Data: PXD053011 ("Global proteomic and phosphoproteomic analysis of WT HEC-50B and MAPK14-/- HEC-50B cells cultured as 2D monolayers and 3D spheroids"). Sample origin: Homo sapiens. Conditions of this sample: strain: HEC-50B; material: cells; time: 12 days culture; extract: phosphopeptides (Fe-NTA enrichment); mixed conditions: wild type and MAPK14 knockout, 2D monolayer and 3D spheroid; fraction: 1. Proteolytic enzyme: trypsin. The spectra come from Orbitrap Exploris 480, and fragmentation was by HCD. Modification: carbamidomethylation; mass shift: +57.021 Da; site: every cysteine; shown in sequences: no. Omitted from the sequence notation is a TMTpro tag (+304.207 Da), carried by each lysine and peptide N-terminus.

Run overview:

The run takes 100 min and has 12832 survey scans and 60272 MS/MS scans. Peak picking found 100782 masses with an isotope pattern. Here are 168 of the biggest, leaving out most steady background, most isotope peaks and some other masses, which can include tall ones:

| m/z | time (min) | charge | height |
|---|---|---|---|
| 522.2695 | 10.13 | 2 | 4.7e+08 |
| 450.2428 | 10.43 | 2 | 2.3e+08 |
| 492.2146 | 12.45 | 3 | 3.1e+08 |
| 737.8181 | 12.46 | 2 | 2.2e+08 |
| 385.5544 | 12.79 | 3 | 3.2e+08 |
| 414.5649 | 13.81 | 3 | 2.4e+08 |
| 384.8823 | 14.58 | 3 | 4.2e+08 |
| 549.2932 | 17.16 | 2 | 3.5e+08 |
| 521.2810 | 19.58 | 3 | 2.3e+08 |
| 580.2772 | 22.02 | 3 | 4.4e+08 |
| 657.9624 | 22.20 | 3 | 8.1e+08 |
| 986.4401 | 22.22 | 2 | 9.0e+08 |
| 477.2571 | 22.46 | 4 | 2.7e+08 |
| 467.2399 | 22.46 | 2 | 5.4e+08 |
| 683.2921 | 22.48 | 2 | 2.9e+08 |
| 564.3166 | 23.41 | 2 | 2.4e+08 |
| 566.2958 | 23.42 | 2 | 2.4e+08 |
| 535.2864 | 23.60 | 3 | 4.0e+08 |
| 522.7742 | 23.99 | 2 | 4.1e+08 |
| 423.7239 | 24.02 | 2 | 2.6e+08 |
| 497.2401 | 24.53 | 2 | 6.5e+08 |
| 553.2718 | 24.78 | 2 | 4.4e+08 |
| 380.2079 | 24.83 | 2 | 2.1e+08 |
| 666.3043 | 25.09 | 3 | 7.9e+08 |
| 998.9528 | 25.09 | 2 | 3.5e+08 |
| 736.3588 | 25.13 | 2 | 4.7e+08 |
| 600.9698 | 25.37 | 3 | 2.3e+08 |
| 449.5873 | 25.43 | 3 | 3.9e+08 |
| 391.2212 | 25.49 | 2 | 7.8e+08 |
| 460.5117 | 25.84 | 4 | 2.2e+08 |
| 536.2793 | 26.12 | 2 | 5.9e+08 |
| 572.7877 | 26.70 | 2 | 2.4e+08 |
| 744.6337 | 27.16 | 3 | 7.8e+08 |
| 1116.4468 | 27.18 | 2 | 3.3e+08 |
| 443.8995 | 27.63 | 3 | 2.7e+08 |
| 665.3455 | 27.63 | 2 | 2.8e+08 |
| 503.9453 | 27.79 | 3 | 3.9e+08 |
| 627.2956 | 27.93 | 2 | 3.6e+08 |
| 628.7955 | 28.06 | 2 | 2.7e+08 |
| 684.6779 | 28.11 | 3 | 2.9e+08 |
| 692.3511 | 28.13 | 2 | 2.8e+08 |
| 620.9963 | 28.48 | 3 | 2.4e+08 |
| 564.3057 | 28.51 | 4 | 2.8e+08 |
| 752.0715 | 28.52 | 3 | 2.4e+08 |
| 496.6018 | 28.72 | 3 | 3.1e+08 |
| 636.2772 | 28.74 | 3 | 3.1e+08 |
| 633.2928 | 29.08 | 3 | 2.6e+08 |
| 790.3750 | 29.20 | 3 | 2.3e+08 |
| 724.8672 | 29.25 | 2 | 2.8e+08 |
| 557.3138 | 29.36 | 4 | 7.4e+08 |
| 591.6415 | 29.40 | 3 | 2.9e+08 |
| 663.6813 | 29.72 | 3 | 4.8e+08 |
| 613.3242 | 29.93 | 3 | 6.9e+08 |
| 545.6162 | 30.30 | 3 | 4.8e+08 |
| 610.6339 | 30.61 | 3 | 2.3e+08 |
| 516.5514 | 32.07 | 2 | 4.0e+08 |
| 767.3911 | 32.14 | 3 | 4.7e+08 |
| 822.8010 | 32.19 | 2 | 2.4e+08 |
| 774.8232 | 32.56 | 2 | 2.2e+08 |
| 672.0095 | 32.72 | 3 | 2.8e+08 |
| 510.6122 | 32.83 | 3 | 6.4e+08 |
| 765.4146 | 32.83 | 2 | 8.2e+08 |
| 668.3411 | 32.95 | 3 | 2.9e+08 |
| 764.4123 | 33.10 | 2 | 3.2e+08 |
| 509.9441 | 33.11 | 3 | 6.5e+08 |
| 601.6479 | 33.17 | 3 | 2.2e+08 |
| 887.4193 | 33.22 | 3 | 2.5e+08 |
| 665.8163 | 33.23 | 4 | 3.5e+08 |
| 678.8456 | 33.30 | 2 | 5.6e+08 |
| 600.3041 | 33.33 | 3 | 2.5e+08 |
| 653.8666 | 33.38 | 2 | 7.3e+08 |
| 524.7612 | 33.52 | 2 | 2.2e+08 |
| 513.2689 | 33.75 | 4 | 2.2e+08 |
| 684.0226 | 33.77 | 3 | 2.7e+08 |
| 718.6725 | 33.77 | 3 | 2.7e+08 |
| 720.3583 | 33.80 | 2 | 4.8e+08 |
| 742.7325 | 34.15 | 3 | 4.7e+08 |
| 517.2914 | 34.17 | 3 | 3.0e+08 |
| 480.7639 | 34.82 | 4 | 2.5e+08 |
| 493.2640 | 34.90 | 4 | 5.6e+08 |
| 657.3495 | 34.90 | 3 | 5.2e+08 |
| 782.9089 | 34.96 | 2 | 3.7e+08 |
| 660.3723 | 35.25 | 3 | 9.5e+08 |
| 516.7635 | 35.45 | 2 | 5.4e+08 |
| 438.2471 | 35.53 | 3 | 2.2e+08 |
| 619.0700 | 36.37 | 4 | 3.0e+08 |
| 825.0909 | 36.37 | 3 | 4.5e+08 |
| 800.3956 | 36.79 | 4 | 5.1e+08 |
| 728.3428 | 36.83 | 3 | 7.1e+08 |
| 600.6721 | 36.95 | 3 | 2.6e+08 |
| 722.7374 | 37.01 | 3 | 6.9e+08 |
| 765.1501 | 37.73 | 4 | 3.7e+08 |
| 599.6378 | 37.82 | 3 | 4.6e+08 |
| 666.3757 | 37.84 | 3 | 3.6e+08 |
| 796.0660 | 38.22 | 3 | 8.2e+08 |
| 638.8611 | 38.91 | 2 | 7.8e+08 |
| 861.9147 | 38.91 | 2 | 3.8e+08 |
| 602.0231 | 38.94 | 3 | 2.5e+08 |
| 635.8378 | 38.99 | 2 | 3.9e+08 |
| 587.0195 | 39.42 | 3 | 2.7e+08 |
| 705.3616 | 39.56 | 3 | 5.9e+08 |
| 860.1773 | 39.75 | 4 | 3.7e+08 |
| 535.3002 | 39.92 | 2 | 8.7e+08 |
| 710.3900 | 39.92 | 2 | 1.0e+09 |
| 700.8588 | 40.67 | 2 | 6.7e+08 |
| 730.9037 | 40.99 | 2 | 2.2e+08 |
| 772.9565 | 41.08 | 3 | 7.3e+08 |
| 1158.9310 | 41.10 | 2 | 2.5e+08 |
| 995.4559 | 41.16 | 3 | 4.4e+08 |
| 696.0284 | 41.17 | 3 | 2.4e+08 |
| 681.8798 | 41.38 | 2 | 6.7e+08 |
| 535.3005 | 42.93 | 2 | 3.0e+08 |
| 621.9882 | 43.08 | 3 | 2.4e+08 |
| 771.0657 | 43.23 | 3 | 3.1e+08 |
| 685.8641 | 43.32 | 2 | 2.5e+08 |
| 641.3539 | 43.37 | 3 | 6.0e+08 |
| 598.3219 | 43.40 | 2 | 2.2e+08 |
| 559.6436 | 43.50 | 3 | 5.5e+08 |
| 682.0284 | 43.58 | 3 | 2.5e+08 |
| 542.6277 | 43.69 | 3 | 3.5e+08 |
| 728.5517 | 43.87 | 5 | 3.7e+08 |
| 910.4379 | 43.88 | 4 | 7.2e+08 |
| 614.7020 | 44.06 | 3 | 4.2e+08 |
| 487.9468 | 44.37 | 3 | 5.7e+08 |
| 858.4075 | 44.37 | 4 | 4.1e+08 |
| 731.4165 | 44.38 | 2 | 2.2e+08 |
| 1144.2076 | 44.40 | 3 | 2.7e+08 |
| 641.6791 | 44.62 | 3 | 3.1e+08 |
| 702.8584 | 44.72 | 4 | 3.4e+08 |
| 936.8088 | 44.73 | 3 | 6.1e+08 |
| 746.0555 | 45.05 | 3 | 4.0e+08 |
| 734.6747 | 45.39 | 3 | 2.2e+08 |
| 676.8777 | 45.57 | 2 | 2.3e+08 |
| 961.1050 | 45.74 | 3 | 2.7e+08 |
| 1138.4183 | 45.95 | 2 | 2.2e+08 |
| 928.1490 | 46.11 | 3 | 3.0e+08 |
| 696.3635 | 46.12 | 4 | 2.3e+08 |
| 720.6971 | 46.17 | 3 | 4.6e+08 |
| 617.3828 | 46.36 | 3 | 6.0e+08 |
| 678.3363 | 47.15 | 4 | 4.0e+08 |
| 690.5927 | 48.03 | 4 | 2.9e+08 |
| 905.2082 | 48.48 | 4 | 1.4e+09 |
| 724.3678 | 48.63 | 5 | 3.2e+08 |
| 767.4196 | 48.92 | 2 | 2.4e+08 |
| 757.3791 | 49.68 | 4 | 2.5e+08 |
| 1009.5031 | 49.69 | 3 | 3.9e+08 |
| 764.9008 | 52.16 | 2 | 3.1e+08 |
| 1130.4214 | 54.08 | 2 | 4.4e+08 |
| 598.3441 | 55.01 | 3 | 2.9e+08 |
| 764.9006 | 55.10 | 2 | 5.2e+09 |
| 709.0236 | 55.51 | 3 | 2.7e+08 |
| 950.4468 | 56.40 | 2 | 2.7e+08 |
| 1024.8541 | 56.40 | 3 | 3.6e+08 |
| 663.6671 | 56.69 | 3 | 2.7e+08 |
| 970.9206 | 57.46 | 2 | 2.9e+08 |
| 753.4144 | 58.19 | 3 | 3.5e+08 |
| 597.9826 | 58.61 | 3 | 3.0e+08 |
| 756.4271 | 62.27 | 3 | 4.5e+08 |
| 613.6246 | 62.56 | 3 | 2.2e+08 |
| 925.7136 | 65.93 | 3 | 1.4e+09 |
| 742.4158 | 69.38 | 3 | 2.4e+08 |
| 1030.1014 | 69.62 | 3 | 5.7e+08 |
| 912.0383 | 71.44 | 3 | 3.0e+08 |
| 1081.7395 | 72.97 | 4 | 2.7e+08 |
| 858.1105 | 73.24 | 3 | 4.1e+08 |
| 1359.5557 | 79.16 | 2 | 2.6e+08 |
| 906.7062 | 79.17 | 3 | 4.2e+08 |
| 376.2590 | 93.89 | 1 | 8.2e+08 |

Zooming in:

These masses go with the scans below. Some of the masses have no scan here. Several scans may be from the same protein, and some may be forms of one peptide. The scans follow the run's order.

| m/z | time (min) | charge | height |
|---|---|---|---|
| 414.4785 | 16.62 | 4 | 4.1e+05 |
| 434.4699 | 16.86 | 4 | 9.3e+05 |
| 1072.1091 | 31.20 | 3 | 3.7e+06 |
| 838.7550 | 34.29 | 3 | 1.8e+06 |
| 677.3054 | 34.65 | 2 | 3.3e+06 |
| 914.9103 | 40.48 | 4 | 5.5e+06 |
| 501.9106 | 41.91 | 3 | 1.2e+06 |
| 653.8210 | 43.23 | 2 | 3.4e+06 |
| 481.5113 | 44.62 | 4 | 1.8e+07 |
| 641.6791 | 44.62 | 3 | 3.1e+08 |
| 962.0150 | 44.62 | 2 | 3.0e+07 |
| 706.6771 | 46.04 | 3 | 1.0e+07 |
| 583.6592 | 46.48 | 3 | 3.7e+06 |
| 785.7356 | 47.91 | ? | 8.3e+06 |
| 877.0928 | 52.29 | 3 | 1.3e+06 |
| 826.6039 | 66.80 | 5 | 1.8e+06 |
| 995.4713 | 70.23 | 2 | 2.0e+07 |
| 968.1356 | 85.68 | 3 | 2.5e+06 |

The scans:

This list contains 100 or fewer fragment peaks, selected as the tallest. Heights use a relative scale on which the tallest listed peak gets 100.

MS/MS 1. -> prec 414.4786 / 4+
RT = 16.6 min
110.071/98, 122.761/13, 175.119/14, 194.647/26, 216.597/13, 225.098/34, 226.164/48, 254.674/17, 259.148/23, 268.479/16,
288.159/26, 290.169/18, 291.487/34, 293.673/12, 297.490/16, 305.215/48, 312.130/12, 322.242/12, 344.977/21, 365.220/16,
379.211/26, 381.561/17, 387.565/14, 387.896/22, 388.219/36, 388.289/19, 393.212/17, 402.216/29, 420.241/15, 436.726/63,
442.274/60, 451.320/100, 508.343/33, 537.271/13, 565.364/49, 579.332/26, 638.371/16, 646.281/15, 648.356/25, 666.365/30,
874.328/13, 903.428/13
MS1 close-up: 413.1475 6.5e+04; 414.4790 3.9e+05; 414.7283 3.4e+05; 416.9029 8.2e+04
What each peak is:
ion	m/z
y1	451.320
y1 2+	226.164
y2	508.343
y2 2+	254.674
y3	565.364
b1	442.274
b2	579.332
b2 2+	290.169
b3	666.365
b4 2+	402.216
b4 3+	268.479
b5 3+	297.490
b3-H2O	648.356
b4-H2O 2+	393.212
b5-H2O 2+	436.726
a3	638.371
int(HS)	225.098
int(SHS)	312.130
immonium H	110.071
whole tag	305.215
Peptide candidates:
1. HHSHSAEGGK - very high
From: a variant or close relative of Cyclin-dependent kinase 11B (CDK11B, P21127)

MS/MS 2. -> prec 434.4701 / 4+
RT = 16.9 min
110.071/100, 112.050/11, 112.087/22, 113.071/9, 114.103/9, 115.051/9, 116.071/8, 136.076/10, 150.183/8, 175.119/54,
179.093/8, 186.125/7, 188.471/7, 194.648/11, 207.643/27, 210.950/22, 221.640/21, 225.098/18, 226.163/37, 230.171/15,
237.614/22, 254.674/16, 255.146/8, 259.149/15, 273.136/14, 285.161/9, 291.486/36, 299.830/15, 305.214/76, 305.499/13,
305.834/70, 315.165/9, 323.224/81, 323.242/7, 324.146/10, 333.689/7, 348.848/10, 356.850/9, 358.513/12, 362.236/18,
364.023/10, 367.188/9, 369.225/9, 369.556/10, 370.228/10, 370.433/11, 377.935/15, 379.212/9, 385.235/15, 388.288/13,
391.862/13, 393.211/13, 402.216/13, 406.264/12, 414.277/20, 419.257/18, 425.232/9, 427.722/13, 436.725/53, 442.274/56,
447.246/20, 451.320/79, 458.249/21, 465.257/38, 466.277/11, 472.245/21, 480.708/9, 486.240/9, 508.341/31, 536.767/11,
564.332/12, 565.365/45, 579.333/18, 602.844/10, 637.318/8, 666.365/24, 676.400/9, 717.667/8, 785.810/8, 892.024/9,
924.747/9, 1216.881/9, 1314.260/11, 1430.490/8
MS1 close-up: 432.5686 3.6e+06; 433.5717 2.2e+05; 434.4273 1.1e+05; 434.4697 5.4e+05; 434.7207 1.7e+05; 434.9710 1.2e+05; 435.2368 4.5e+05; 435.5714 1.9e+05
Compared with scan 1, this peptide measures about 79.97 Da heavier. Recurring here: scan 1's b2, b3, b4 2+, y1, y1 2+, y2, y2 2+ and y3. Shifted by that mass, divided by the ion's charge: scan 1's b5 3+ to 324.146.
What each peak is:
ion	m/z
y1	451.320
y1 2+	226.163
y2	508.341
y2 2+	254.674
y3	565.365
b1	442.274
b1 2+	221.640
b2	579.333
b3	666.365
b3 2+	333.689
b4 2+	402.216
b5 3+	324.146
y4-H2O	676.400
b4-H2O 2+	393.211
b5-H3PO4 2+	436.725
b6-H3PO4 2+	472.245
b7-H3PO4 2+	536.767
a1	414.277
immonium H	110.071
whole tag	305.214
Peptide candidates:
1. HHSHS(+79.97)AEGGK - very high
From: a variant or close relative of Cyclin-dependent kinase 11B (CDK11B, P21127)

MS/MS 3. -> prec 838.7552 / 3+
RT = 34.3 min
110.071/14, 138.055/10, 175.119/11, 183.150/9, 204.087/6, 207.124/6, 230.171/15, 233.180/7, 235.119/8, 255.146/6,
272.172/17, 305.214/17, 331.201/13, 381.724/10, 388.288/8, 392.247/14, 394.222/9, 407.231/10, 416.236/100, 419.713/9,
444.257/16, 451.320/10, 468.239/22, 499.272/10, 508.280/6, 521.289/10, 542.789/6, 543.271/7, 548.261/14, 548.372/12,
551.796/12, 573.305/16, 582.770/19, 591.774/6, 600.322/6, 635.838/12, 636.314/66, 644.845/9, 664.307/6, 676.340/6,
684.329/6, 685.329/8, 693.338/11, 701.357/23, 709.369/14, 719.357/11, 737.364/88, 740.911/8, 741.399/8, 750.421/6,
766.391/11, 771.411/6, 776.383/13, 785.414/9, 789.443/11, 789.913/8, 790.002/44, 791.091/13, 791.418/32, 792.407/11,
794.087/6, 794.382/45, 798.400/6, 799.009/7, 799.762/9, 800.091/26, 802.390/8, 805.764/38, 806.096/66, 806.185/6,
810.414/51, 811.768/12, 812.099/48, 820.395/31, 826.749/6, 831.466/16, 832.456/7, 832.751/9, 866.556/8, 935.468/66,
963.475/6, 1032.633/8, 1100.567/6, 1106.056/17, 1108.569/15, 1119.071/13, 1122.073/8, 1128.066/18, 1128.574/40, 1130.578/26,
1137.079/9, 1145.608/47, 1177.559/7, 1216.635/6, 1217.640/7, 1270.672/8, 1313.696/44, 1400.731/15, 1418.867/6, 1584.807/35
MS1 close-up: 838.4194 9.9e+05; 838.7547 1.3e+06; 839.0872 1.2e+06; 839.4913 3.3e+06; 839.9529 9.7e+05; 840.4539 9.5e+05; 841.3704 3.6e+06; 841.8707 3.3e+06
What each peak is:
ion	m/z
y1	175.119
y2	272.172
y4	444.257
y5	573.305
y6	701.357
y7 2+	419.713
y8	935.468
y8 2+	468.239
y10	1145.608
y11	1216.635
y12	1313.696
y13	1400.731
y15	1584.807
b3 2+	331.201
b4 2+	381.724
y2-NH3	255.146
y6-NH3	684.329
y10-NH3	1128.574
b5-H3PO4	831.466
b5-H3PO4 2+	416.236
b7-H3PO4 2+	508.280
b7-H2O 2+	548.261
b8-H3PO4 2+	551.796
b8-H2O 2+	591.774
b9-H3PO4 2+	600.322
b10-H3PO4	1270.672
b10-H3PO4 2+	635.838
b12-H3PO4 2+	740.911
precursor-H3PO4 3+	805.764
precursor-NH3 3+	832.751
int(PH-CO)	207.124
int(PH)	235.119
int(PHQEAT)	664.307
immonium H	110.071
whole tag	305.214
y6-NH3 M+1	685.329
precursor-H3PO4 3+ M+1	806.096
y11 M+1	1217.640
Peptide candidates:
1. AERTS(+79.97)PSSPAPLPHQEATPR isolated at M+1 - very high
From: Anion exchange protein 2 (SLC4A2, P04920)

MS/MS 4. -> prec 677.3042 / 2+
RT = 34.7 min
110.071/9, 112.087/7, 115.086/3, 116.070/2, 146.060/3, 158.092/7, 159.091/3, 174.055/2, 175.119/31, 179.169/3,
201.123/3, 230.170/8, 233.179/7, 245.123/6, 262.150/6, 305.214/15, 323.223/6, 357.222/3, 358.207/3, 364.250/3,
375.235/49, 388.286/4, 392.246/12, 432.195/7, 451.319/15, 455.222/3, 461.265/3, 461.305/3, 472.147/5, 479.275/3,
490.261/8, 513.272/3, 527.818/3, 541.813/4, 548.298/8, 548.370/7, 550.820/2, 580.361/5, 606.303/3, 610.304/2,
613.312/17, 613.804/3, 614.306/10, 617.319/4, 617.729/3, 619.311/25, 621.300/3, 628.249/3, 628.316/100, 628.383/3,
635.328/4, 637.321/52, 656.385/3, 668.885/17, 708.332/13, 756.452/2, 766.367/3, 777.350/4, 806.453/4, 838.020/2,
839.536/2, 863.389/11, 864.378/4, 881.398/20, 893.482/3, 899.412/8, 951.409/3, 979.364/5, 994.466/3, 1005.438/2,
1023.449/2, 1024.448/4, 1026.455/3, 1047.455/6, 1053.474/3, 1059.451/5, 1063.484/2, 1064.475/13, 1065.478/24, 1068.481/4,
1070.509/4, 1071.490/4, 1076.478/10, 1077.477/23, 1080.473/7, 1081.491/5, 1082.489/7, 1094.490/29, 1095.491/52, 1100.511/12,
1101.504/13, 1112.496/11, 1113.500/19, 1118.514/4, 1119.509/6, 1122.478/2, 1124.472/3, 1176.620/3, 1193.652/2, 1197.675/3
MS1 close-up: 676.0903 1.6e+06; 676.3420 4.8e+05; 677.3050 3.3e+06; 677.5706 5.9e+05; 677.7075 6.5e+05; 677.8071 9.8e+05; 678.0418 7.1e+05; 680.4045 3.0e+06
What each peak is:
ion	m/z
y1	175.119
y2	262.150
y3	375.235
y4	490.261
y5	621.300
y6	708.332
b1	392.246
b2	479.275
b6	979.364
y1-NH3	158.092
y2-NH3	245.123
y3-H2O	357.222
y3-NH3	358.207
y7-H3PO4	777.350
y8-H3PO4	864.378
b2-H2O	461.265
b3-H3PO4	548.298
b4-H3PO4	635.328
b5-H3PO4	766.367
b6-H3PO4	881.398
b7-H3PO4	994.466
a1	364.250
precursor-H3PO4 2+	628.316
immonium R-NH3	112.087
whole tag	305.214
Peptide candidates:
1. SSS(+79.97)SMDLSR - high
From: Kinesin light chain 2 (KLC2, Q9H0B6)

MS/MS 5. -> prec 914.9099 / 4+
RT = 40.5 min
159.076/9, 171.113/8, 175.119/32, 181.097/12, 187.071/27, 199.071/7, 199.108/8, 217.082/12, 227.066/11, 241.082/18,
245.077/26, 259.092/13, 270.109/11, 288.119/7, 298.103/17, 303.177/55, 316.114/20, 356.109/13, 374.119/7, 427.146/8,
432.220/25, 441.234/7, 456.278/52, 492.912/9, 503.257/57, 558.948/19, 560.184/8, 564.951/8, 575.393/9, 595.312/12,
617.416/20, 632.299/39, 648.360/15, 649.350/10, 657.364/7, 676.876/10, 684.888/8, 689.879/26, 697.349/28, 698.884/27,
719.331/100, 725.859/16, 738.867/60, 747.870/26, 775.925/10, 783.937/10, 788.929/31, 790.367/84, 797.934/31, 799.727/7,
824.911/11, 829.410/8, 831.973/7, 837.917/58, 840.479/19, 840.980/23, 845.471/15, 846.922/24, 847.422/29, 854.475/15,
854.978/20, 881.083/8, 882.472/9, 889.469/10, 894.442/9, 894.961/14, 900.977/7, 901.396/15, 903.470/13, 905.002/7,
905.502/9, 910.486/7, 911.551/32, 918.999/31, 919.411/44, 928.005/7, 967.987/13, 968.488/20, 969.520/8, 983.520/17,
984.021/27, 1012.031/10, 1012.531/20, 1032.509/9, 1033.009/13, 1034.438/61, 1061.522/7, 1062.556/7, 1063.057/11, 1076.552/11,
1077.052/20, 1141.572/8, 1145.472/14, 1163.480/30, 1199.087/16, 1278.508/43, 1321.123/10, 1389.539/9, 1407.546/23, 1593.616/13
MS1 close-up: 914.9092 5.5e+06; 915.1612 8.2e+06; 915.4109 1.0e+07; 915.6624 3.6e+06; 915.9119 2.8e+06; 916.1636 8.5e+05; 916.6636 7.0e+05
What each peak is:
ion	m/z
y1	175.119
y3	303.177
y4	432.220
y5	503.257
y6	632.299
y7	719.331
y8	790.367
y9	919.411
y10	1034.438
y11	1163.480
y12	1278.508
y13	1407.546
y15	1593.616
b2	617.416
b10 2+	697.349
b11 2+	747.870
b13 2+	846.922
b13 3+	564.951
b14 2+	903.470
b15 2+	967.987
b16 2+	1032.509
y9-H2O	901.396
y11-H2O	1145.472
y13-H2O	1389.539
b6-H3PO4	911.551
b6-H3PO4 2+	456.278
b8-H2O 2+	595.312
b10-H3PO4 2+	648.360
b11-H3PO4 2+	698.884
b11-H2O 2+	738.867
b13-H3PO4 2+	797.934
b13-H2O 2+	837.917
b14-H3PO4 2+	854.475
b15-H3PO4 2+	918.999
b16-H3PO4 2+	983.520
b17-H3PO4 2+	1012.031
b18-H3PO4 2+	1076.552
int(TG)	159.076
int(PT-CO)	171.113
int(PT-H2O)	181.097
int(GE)	187.071
int(SE-H2O)	199.071
int(PT)	199.108
int(SE)	217.082
int(ED-H2O)	227.066
int(EE-H2O)	241.082
int(ED)	245.077
int(EE)	259.092
int(TGE-H2O)	270.109
int(TGE)	288.119
int(EEG-H2O)	298.103
int(EEG)	316.114
int(EED-H2O)	356.109
int(EED)	374.119
int(PTIE)	441.234
b13 2+ M+1	847.422
b14-H3PO4 2+ M+1	854.978
b15 2+ M+1	968.488
b16-H3PO4 2+ M+1	984.021
b17-H3PO4 2+ M+1	1012.531
b16 2+ M+1	1033.009
b18-H3PO4 2+ M+1	1077.052
Peptide candidates:
1. RRPGAS(+79.97)PTGETPTIEEGEEDEDEASEAEGAR - very high
From: Anion exchange protein 2 (SLC4A2, P04920)

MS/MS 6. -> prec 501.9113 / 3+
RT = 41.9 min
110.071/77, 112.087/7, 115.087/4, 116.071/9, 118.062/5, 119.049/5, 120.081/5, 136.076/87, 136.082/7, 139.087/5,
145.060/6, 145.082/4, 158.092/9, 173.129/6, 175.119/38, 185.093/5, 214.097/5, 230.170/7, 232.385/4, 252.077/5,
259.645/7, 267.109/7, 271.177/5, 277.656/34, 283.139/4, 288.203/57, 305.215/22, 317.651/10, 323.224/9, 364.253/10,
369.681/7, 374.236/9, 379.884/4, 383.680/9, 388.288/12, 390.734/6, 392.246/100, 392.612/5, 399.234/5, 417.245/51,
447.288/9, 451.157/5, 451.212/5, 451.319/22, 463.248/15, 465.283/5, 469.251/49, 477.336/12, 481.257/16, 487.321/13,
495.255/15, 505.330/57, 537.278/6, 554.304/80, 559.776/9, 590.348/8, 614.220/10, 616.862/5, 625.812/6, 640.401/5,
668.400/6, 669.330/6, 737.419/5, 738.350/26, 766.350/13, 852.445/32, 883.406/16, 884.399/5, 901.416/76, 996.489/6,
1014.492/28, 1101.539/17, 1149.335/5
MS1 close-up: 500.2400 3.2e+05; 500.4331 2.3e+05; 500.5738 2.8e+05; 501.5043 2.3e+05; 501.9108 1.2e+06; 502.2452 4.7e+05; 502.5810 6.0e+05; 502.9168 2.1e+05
What each peak is:
ion	m/z
y1	175.119
y2	288.203
y3	417.245
y4	554.304
y4 2+	277.656
y5	669.330
b1	392.246
b2	505.330
b3	668.400
y1-NH3	158.092
y2-NH3	271.177
y3-H2O	399.234
y4-NH3	537.278
y6-H3PO4	738.350
y6-H3PO4 2+	369.681
y7-H3PO4	901.416
y7-H3PO4 2+	451.212
y8-H3PO4	1014.492
b2-H2O	487.321
b4-H3PO4	737.419
b5-H3PO4	852.445
b6-H3PO4 2+	495.255
b7-H3PO4 2+	559.776
a1	364.253
a2	477.336
a3	640.401
precursor-H3PO4 3+	469.251
int(HE)	267.109
immonium H	110.071
immonium R-NH3	112.087
immonium Y	136.076
whole tag	305.215
Peptide candidates:
1. SLYS(+79.97)DHELR - very high
From: Large ribosomal subunit protein mL46 (MRPL46, Q9H2W6)

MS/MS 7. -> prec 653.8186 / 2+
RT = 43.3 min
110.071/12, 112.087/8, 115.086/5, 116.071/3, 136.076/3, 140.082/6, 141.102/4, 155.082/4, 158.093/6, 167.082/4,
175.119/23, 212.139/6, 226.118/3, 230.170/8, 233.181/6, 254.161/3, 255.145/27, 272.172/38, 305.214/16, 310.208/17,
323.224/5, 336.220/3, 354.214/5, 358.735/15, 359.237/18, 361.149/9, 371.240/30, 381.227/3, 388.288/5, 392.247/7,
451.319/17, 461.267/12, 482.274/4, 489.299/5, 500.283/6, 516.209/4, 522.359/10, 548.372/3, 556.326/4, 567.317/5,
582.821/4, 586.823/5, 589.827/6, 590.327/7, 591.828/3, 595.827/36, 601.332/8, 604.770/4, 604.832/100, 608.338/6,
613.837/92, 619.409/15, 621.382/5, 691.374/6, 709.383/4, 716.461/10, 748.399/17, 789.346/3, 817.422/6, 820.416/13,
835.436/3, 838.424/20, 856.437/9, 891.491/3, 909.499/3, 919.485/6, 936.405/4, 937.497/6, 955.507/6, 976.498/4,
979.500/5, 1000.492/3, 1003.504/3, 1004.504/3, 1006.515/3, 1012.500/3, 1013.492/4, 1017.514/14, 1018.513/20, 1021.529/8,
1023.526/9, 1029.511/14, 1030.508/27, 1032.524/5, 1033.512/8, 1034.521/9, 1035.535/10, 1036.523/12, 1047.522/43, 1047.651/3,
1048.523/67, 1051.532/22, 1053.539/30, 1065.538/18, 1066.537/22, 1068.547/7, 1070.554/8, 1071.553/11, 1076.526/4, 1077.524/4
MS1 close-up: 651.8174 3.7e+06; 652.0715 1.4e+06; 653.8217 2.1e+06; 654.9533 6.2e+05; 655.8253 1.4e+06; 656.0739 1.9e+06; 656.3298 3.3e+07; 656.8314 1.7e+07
What each peak is:
ion	m/z
y1	175.119
y2	272.172
y3	371.240
y4	500.283
y5	601.332
y6	748.399
b1	392.247
b5	936.405
y1-NH3	158.093
y2-H2O	254.161
y2-NH3	255.145
y3-NH3	354.214
y4-H2O	482.274
y7-H3PO4	817.422
b2-H3PO4	461.267
b3-H3PO4	608.338
b4-H3PO4	709.383
b4-H2O	789.346
b5-H3PO4	838.424
b6-H3PO4	937.497
precursor-H3PO4 2+	604.832
immonium R-NH3	112.087
whole tag	305.214
Peptide candidates:
1. SS(+79.97)FTEVPR - very high
From: Supervillin (SVIL, O95425)

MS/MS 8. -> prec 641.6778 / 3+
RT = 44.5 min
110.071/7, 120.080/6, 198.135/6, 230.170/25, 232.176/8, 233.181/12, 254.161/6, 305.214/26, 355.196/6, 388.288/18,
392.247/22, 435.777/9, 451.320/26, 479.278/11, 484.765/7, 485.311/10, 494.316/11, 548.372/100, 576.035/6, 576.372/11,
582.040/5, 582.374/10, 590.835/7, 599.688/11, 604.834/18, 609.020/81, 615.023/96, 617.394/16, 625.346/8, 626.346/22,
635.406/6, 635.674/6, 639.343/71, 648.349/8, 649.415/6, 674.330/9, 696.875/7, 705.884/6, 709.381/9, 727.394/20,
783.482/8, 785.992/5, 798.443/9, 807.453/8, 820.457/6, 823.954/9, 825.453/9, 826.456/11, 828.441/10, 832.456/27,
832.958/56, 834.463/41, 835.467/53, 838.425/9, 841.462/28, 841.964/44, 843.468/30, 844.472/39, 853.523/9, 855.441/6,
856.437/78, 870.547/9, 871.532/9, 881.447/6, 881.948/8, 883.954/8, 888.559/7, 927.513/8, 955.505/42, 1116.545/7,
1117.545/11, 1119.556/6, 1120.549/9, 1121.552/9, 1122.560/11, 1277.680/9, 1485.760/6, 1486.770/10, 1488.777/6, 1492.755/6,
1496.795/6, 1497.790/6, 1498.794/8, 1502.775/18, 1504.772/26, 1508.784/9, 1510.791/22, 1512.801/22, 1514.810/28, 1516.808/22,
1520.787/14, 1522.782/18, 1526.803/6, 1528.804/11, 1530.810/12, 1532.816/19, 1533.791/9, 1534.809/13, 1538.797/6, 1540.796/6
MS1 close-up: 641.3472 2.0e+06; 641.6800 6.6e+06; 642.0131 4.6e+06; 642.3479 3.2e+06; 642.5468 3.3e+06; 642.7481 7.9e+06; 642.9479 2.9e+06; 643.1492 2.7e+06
What each peak is:
ion	m/z
y1	451.320
y2	548.372
y5 2+	484.765
b1	392.247
b2	479.278
b3	626.346
b4	727.394
b5	856.437
b6	955.505
b8 2+	604.834
y3-H3PO4	617.394
y5-H3PO4	870.547
y5-H3PO4 2+	435.777
y6-H3PO4 2+	485.311
b4-H2O	709.381
b5-H2O	838.425
b9-H3PO4	1277.680
b9-H3PO4 2+	639.343
a5	828.441
a6	927.513
precursor-H3PO4 3+	609.020
precursor-H2O 3+	635.674
immonium F	120.080
whole tag	305.214
Peptide candidates:
1. SSFTEVPRS(+79.97)PK - very high
From: Supervillin (SVIL, O95425)

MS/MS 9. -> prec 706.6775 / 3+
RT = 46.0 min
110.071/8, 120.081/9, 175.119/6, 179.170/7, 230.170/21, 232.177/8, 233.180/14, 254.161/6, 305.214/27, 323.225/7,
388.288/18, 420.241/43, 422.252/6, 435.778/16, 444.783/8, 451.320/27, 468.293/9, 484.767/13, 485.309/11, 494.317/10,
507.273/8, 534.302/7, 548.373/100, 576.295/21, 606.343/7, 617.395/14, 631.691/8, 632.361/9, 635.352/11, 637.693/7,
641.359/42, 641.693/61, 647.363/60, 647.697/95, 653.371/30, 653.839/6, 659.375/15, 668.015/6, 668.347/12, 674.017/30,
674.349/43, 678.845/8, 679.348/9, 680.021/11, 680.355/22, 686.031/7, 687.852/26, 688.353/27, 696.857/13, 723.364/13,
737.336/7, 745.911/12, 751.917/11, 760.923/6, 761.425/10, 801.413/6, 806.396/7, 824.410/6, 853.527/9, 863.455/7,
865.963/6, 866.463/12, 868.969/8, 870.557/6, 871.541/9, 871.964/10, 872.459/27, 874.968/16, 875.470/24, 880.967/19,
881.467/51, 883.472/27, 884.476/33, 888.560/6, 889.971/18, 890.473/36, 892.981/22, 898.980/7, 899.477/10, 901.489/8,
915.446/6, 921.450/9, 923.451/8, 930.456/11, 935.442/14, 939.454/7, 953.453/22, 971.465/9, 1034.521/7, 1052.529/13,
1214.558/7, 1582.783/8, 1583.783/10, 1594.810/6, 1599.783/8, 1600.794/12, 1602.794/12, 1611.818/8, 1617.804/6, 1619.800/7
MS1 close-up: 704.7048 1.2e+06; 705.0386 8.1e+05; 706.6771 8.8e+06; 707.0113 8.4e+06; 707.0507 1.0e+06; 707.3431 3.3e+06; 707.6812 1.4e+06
Against scan 8, the neutral mass is about 195.00 Da heavier. Shared peaks include scan 8's y1, y2 and y5 2+.
What each peak is:
ion	m/z
y1	451.320
y2	548.373
y5 2+	484.767
y6 2+	534.302
b1	420.241
b2	507.273
y3-H3PO4	617.395
y5-H3PO4 2+	435.778
y6-H3PO4 2+	485.309
y11-H3PO4	1600.794
b3-H3PO4	576.295
b4-H3PO4	723.364
b5-H3PO4	824.410
b6-H3PO4	953.453
b7-H3PO4	1052.529
precursor-H3PO4 3+	674.017
immonium F	120.081
whole tag	305.214
precursor-H3PO4 3+ M+1	674.349
Peptide candidates:
1. DSS(+79.97)FTEVPRS(+79.97)PK - moderate
2. DSSFT(+79.97)EVPRS(+79.97)PK - very low
Same sequence; the site is what is uncertain.
From: Supervillin (SVIL, O95425)

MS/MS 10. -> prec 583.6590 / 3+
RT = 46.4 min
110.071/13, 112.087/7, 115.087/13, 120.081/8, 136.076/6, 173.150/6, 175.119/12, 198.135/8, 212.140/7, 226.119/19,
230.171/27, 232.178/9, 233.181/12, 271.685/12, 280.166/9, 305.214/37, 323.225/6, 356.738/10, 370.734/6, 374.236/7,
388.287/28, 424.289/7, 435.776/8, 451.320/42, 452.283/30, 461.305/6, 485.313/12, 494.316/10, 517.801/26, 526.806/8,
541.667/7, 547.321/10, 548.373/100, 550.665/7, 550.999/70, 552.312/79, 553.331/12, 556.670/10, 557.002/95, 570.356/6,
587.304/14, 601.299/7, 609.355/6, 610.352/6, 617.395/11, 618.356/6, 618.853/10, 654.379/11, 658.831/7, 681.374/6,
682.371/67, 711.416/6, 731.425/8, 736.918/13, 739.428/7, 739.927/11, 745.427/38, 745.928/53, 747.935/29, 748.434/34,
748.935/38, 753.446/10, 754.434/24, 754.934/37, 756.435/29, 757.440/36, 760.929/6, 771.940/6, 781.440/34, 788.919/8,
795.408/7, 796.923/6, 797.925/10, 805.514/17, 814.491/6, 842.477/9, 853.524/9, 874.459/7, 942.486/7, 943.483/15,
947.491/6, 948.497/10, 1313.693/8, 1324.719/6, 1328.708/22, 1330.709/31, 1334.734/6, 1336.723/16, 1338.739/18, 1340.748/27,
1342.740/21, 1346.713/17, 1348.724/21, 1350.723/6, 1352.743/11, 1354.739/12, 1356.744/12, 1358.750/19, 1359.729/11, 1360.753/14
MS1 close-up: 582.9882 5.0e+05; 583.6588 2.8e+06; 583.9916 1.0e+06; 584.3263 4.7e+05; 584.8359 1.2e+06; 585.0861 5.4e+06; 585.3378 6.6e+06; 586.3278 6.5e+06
Against scan 8, this peptide measures about 174.06 Da lighter. Shared peaks include scan 8's y1 and y2. Shifted by that mass, divided by the ion's charge: scan 8's b3 to 452.283 (b1 here), b4 to 553.331 (b2 here), b5 to 682.371 (b3 here), b6 to 781.440 (b4 here), b8 2+ to 517.801 (b6 2+ here).
What each peak is:
ion	m/z
y1	451.320
y2	548.373
b1	452.283
b2	553.331
b3	682.371
b4	781.440
b6 2+	517.801
b7 2+	601.299
y3-H3PO4	617.395
y5-H3PO4 2+	435.776
y6-H3PO4 2+	485.313
b7-H3PO4 2+	552.312
a1	424.289
a3	654.379
a4	753.446
precursor-H3PO4 3+	550.999
immonium R-NH3	112.087
immonium F	120.081
whole tag	305.214
Peptide candidates:
1. FTEVPRS(+79.97)PK - very high
From: Supervillin (SVIL, O95425)

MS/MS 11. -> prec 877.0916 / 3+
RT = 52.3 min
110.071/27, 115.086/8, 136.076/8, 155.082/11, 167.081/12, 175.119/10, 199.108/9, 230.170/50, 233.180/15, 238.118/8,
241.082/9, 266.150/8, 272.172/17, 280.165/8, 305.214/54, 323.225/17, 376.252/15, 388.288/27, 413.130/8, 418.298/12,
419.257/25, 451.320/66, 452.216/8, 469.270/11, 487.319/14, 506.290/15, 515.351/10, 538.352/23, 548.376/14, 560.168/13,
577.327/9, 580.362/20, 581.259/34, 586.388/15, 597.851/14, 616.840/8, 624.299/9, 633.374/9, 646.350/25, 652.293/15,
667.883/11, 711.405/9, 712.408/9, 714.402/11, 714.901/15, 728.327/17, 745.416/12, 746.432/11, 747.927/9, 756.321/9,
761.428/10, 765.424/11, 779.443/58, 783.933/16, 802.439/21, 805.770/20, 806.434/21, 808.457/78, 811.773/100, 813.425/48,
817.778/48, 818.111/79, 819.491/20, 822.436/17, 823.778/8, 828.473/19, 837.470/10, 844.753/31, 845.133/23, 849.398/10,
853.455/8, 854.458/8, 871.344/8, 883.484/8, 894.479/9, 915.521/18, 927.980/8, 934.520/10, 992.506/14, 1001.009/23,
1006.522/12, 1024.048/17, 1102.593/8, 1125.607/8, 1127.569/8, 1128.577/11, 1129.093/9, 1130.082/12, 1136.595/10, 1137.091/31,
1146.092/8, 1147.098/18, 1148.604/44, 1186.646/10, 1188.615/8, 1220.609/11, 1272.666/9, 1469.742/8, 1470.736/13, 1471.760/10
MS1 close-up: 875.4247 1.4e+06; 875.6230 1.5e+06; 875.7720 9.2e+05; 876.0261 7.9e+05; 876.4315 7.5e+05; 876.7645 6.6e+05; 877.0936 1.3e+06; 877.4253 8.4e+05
What each peak is:
ion	m/z
y1	451.320
y2	580.362
y3	711.405
y4	808.457
b1	419.257
b2	506.290
b3	577.327
y6-H3PO4	1006.522
y13-H3PO4 2+	894.479
b4-H3PO4	646.350
b5-H3PO4	745.416
b6-H3PO4	802.439
b7-H3PO4	915.521
b11-H3PO4 2+	714.402
whole tag	305.214
b11-H3PO4 2+ M+1	714.901
Peptide candidates:
1. NSAS(+79.97)VGIIQRDES(+79.97)PMEK - very high
From: Glycerol-3-phosphate acyltransferase 3 (GPAT3, Q53EU6)

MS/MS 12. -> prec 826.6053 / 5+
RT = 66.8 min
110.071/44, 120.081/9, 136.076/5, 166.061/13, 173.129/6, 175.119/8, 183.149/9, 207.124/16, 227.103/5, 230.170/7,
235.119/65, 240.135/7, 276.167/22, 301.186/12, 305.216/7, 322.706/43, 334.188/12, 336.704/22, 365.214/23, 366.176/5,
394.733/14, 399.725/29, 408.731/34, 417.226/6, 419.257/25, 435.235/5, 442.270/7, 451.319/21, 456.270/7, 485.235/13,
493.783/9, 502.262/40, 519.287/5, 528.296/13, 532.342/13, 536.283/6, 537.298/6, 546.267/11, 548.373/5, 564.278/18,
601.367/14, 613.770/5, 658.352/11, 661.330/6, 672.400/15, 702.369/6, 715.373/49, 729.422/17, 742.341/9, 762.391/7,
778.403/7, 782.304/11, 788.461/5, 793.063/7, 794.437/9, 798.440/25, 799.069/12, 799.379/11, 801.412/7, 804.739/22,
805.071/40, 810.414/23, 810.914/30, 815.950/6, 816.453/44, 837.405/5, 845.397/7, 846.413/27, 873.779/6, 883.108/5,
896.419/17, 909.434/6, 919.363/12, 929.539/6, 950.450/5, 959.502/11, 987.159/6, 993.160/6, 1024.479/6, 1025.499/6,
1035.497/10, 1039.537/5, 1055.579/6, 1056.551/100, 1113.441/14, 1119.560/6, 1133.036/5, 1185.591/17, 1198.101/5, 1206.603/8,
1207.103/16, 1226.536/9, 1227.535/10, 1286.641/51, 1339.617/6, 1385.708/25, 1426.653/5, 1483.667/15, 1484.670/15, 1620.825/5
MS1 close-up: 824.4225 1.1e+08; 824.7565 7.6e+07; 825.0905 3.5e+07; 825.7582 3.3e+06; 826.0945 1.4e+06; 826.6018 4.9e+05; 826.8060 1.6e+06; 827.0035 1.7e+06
What each peak is:
ion	m/z
y1	175.119
y2	276.167
y4	502.262
y6	658.352
y7	715.373
y8	846.413
y9	959.502
y10	1056.551
y11	1185.591
y12	1286.641
y13	1385.708
y15 2+	810.414
b1	419.257
b2	532.342
b22 3+	837.405
y4-NH3	485.235
y15-H2O 2+	801.412
b3-H3PO4	601.367
b4-H3PO4	672.400
b5-H3PO4	729.422
b6-H3PO4	816.453
b6-H2O	896.419
b7-H3PO4	929.539
b14-H3PO4 2+	815.950
b22-H3PO4 2+	1206.603
int(PH-CO)	207.124
int(EP)	227.103
int(PH)	235.119
int(PHV)	334.188
int(PHVT)	435.235
int(PHVTE)	564.278
int(PHVTEP)	661.330
immonium H	110.071
whole tag	305.216
y15 2+ M+1	810.914
b22-H3PO4 2+ M+1	1207.103
Peptide candidates:
1. NIS(+79.97)AGSLGSLLGHHHGQGAESDPHVTEPLMGGVPETR - very high
From: Anion exchange protein 2 (SLC4A2, P04920)

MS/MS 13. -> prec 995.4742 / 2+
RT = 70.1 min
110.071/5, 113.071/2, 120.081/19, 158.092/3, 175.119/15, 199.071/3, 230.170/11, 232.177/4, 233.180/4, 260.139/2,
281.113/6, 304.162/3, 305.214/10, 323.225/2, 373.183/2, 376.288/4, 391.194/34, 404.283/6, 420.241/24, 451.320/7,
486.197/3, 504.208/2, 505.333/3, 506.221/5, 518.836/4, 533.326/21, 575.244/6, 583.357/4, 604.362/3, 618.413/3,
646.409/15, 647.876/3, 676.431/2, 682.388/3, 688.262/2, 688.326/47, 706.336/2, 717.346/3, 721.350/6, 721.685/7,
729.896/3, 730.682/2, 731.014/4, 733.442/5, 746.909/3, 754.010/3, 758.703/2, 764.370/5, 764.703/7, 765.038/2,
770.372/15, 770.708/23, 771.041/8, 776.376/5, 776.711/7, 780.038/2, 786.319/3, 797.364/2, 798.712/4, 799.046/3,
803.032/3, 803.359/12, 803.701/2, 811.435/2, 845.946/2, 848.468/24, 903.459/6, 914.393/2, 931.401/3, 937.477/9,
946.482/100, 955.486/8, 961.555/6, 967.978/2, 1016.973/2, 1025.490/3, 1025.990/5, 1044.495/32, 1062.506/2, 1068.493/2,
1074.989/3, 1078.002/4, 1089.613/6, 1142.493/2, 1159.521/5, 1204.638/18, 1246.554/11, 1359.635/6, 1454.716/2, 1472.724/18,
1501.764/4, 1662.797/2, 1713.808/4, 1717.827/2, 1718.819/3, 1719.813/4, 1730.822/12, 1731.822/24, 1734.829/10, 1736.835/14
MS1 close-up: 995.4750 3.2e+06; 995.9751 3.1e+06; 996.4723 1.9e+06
What each peak is:
ion	m/z
y1	175.119
y2	304.162
y3	391.194
y4	506.221
b1	420.241
b2	533.326
b3	646.409
b4	733.442
b5	848.468
b6	961.555
b7	1089.613
b8	1204.638
y1-NH3	158.092
y3-H2O	373.183
y5-H3PO4	575.244
y6-H3PO4	688.326
y7-H3PO4	803.359
y9-H3PO4	1044.495
y10-H3PO4	1159.521
y11-H3PO4	1246.554
y12-H3PO4	1359.635
y13-H3PO4	1472.724
b11-H3PO4	1501.764
a2	505.333
a3	618.413
precursor-H3PO4 2+	946.482
whole tag	305.214
Peptide candidates:
1. DLLSDLQDIS(+79.97)DSER - very high
From: Cyclin-dependent kinase 11B (CDK11B, P21127) (or a close relative)

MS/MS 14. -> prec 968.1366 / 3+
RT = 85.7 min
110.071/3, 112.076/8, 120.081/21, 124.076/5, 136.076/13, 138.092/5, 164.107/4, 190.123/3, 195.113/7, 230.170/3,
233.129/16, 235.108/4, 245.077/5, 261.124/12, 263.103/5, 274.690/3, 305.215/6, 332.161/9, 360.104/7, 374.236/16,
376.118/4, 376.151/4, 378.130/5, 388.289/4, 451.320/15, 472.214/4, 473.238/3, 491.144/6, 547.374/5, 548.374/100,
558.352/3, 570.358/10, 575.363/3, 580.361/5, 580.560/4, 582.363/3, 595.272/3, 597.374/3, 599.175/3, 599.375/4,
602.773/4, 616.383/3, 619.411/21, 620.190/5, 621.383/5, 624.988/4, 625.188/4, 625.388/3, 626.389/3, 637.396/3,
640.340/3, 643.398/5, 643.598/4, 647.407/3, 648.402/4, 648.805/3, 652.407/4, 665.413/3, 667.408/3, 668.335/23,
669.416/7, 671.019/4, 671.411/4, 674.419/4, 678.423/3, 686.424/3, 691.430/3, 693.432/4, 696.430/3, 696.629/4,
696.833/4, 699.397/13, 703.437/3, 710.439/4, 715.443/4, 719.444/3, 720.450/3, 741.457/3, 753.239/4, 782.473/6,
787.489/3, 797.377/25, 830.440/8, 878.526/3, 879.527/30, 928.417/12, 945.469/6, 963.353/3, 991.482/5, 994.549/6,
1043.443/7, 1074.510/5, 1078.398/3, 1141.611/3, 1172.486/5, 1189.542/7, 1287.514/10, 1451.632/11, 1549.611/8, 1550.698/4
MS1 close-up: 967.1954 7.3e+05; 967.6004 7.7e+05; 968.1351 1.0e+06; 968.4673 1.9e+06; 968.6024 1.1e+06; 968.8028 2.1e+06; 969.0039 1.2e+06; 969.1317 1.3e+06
What each peak is:
ion	m/z
y1	451.320
y2	548.374
y2 2+	274.690
y3	619.411
y4	782.473
y5	879.527
y6	994.549
b1	472.214
b3	668.335
b4	797.377
b5	928.417
b6	1043.443
b7	1172.486
b8	1287.514
b10	1549.611
b3-H3PO4	570.358
b4-H3PO4	699.397
b5-H3PO4	830.440
b6-H3PO4	945.469
b7-H3PO4	1074.510
b8-H3PO4	1189.542
b10-H3PO4	1451.632
b11-H3PO4	1550.698
a3	640.340
int(PY-CO)	233.129
int(YA)	235.108
int(DE)	245.077
int(PY)	261.124
int(DF)	263.103
int(PYA)	332.161
int(DED)	360.104
int(EMD)	376.118
int(DPY)	376.151
int(DFD)	378.130
int(IFDP)	473.238
int(MDED)	491.144
immonium F	120.081
immonium Y	136.076
whole tag	305.215
Peptide candidates:
1. S(+79.97)PVEMDEDFDVIFDPYAPK - high
From: Supervillin (SVIL, O95425)

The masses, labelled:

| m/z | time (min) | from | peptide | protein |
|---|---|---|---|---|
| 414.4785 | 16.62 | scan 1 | HHSHSAEGGK | a variant or close relative of CDK11B |
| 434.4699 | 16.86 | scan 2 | HHSHS(+79.97)AEGGK | a variant or close relative of CDK11B |
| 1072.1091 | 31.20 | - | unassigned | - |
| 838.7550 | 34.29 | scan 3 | AERTS(+79.97)PSSPAPLPHQEATPR isolated at M+1 | SLC4A2 |
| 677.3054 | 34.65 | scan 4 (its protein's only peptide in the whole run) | SSS(+79.97)SMDLSR | KLC2 (rests on one peptide) |
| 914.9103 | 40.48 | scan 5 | RRPGAS(+79.97)PTGETPTIEEGEEDEDEASEAEGAR | SLC4A2 |
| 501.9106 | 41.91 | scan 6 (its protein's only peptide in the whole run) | SLYS(+79.97)DHELR | MRPL46 (rests on one peptide) |
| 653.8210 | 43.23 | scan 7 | SS(+79.97)FTEVPR | SVIL |
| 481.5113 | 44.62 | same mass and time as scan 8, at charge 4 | SSFTEVPRS(+79.97)PK | SVIL |
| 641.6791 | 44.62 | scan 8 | SSFTEVPRS(+79.97)PK | SVIL |
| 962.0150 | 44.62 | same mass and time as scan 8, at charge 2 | SSFTEVPRS(+79.97)PK | SVIL |
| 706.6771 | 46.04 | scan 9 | DSS(+79.97)FTEVPRS(+79.97)PK (site uncertain) | SVIL |
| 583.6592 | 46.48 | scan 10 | FTEVPRS(+79.97)PK | SVIL |
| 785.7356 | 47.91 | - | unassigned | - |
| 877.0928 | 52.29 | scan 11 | NSAS(+79.97)VGIIQRDES(+79.97)PMEK | GPAT3 |
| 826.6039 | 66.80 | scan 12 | NIS(+79.97)AGSLGSLLGHHHGQGAESDPHVTEPLMGGVPETR | SLC4A2 |
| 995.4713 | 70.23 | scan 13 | DLLSDLQDIS(+79.97)DSER | CDK11B (or a close relative) |
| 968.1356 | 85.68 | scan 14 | S(+79.97)PVEMDEDFDVIFDPYAPK | SVIL |

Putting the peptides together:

- Scans 1, 2 and 13: 2 peptides of Cyclin-dependent kinase 11B (CDK11B, P21127) or of its close relatives.
- Scans 3, 5 and 12: 3 peptides of Anion exchange protein 2 (SLC4A2, P04920). These scans cover residues 108-138, 166-185 and 441-477 of its 1241 residues.
- Scans 7, 8, 9, 10 and 14: 5 peptides of Supervillin (SVIL, O95425). These scans cover residues 236-247 and 1322-1340 of its 2214 residues.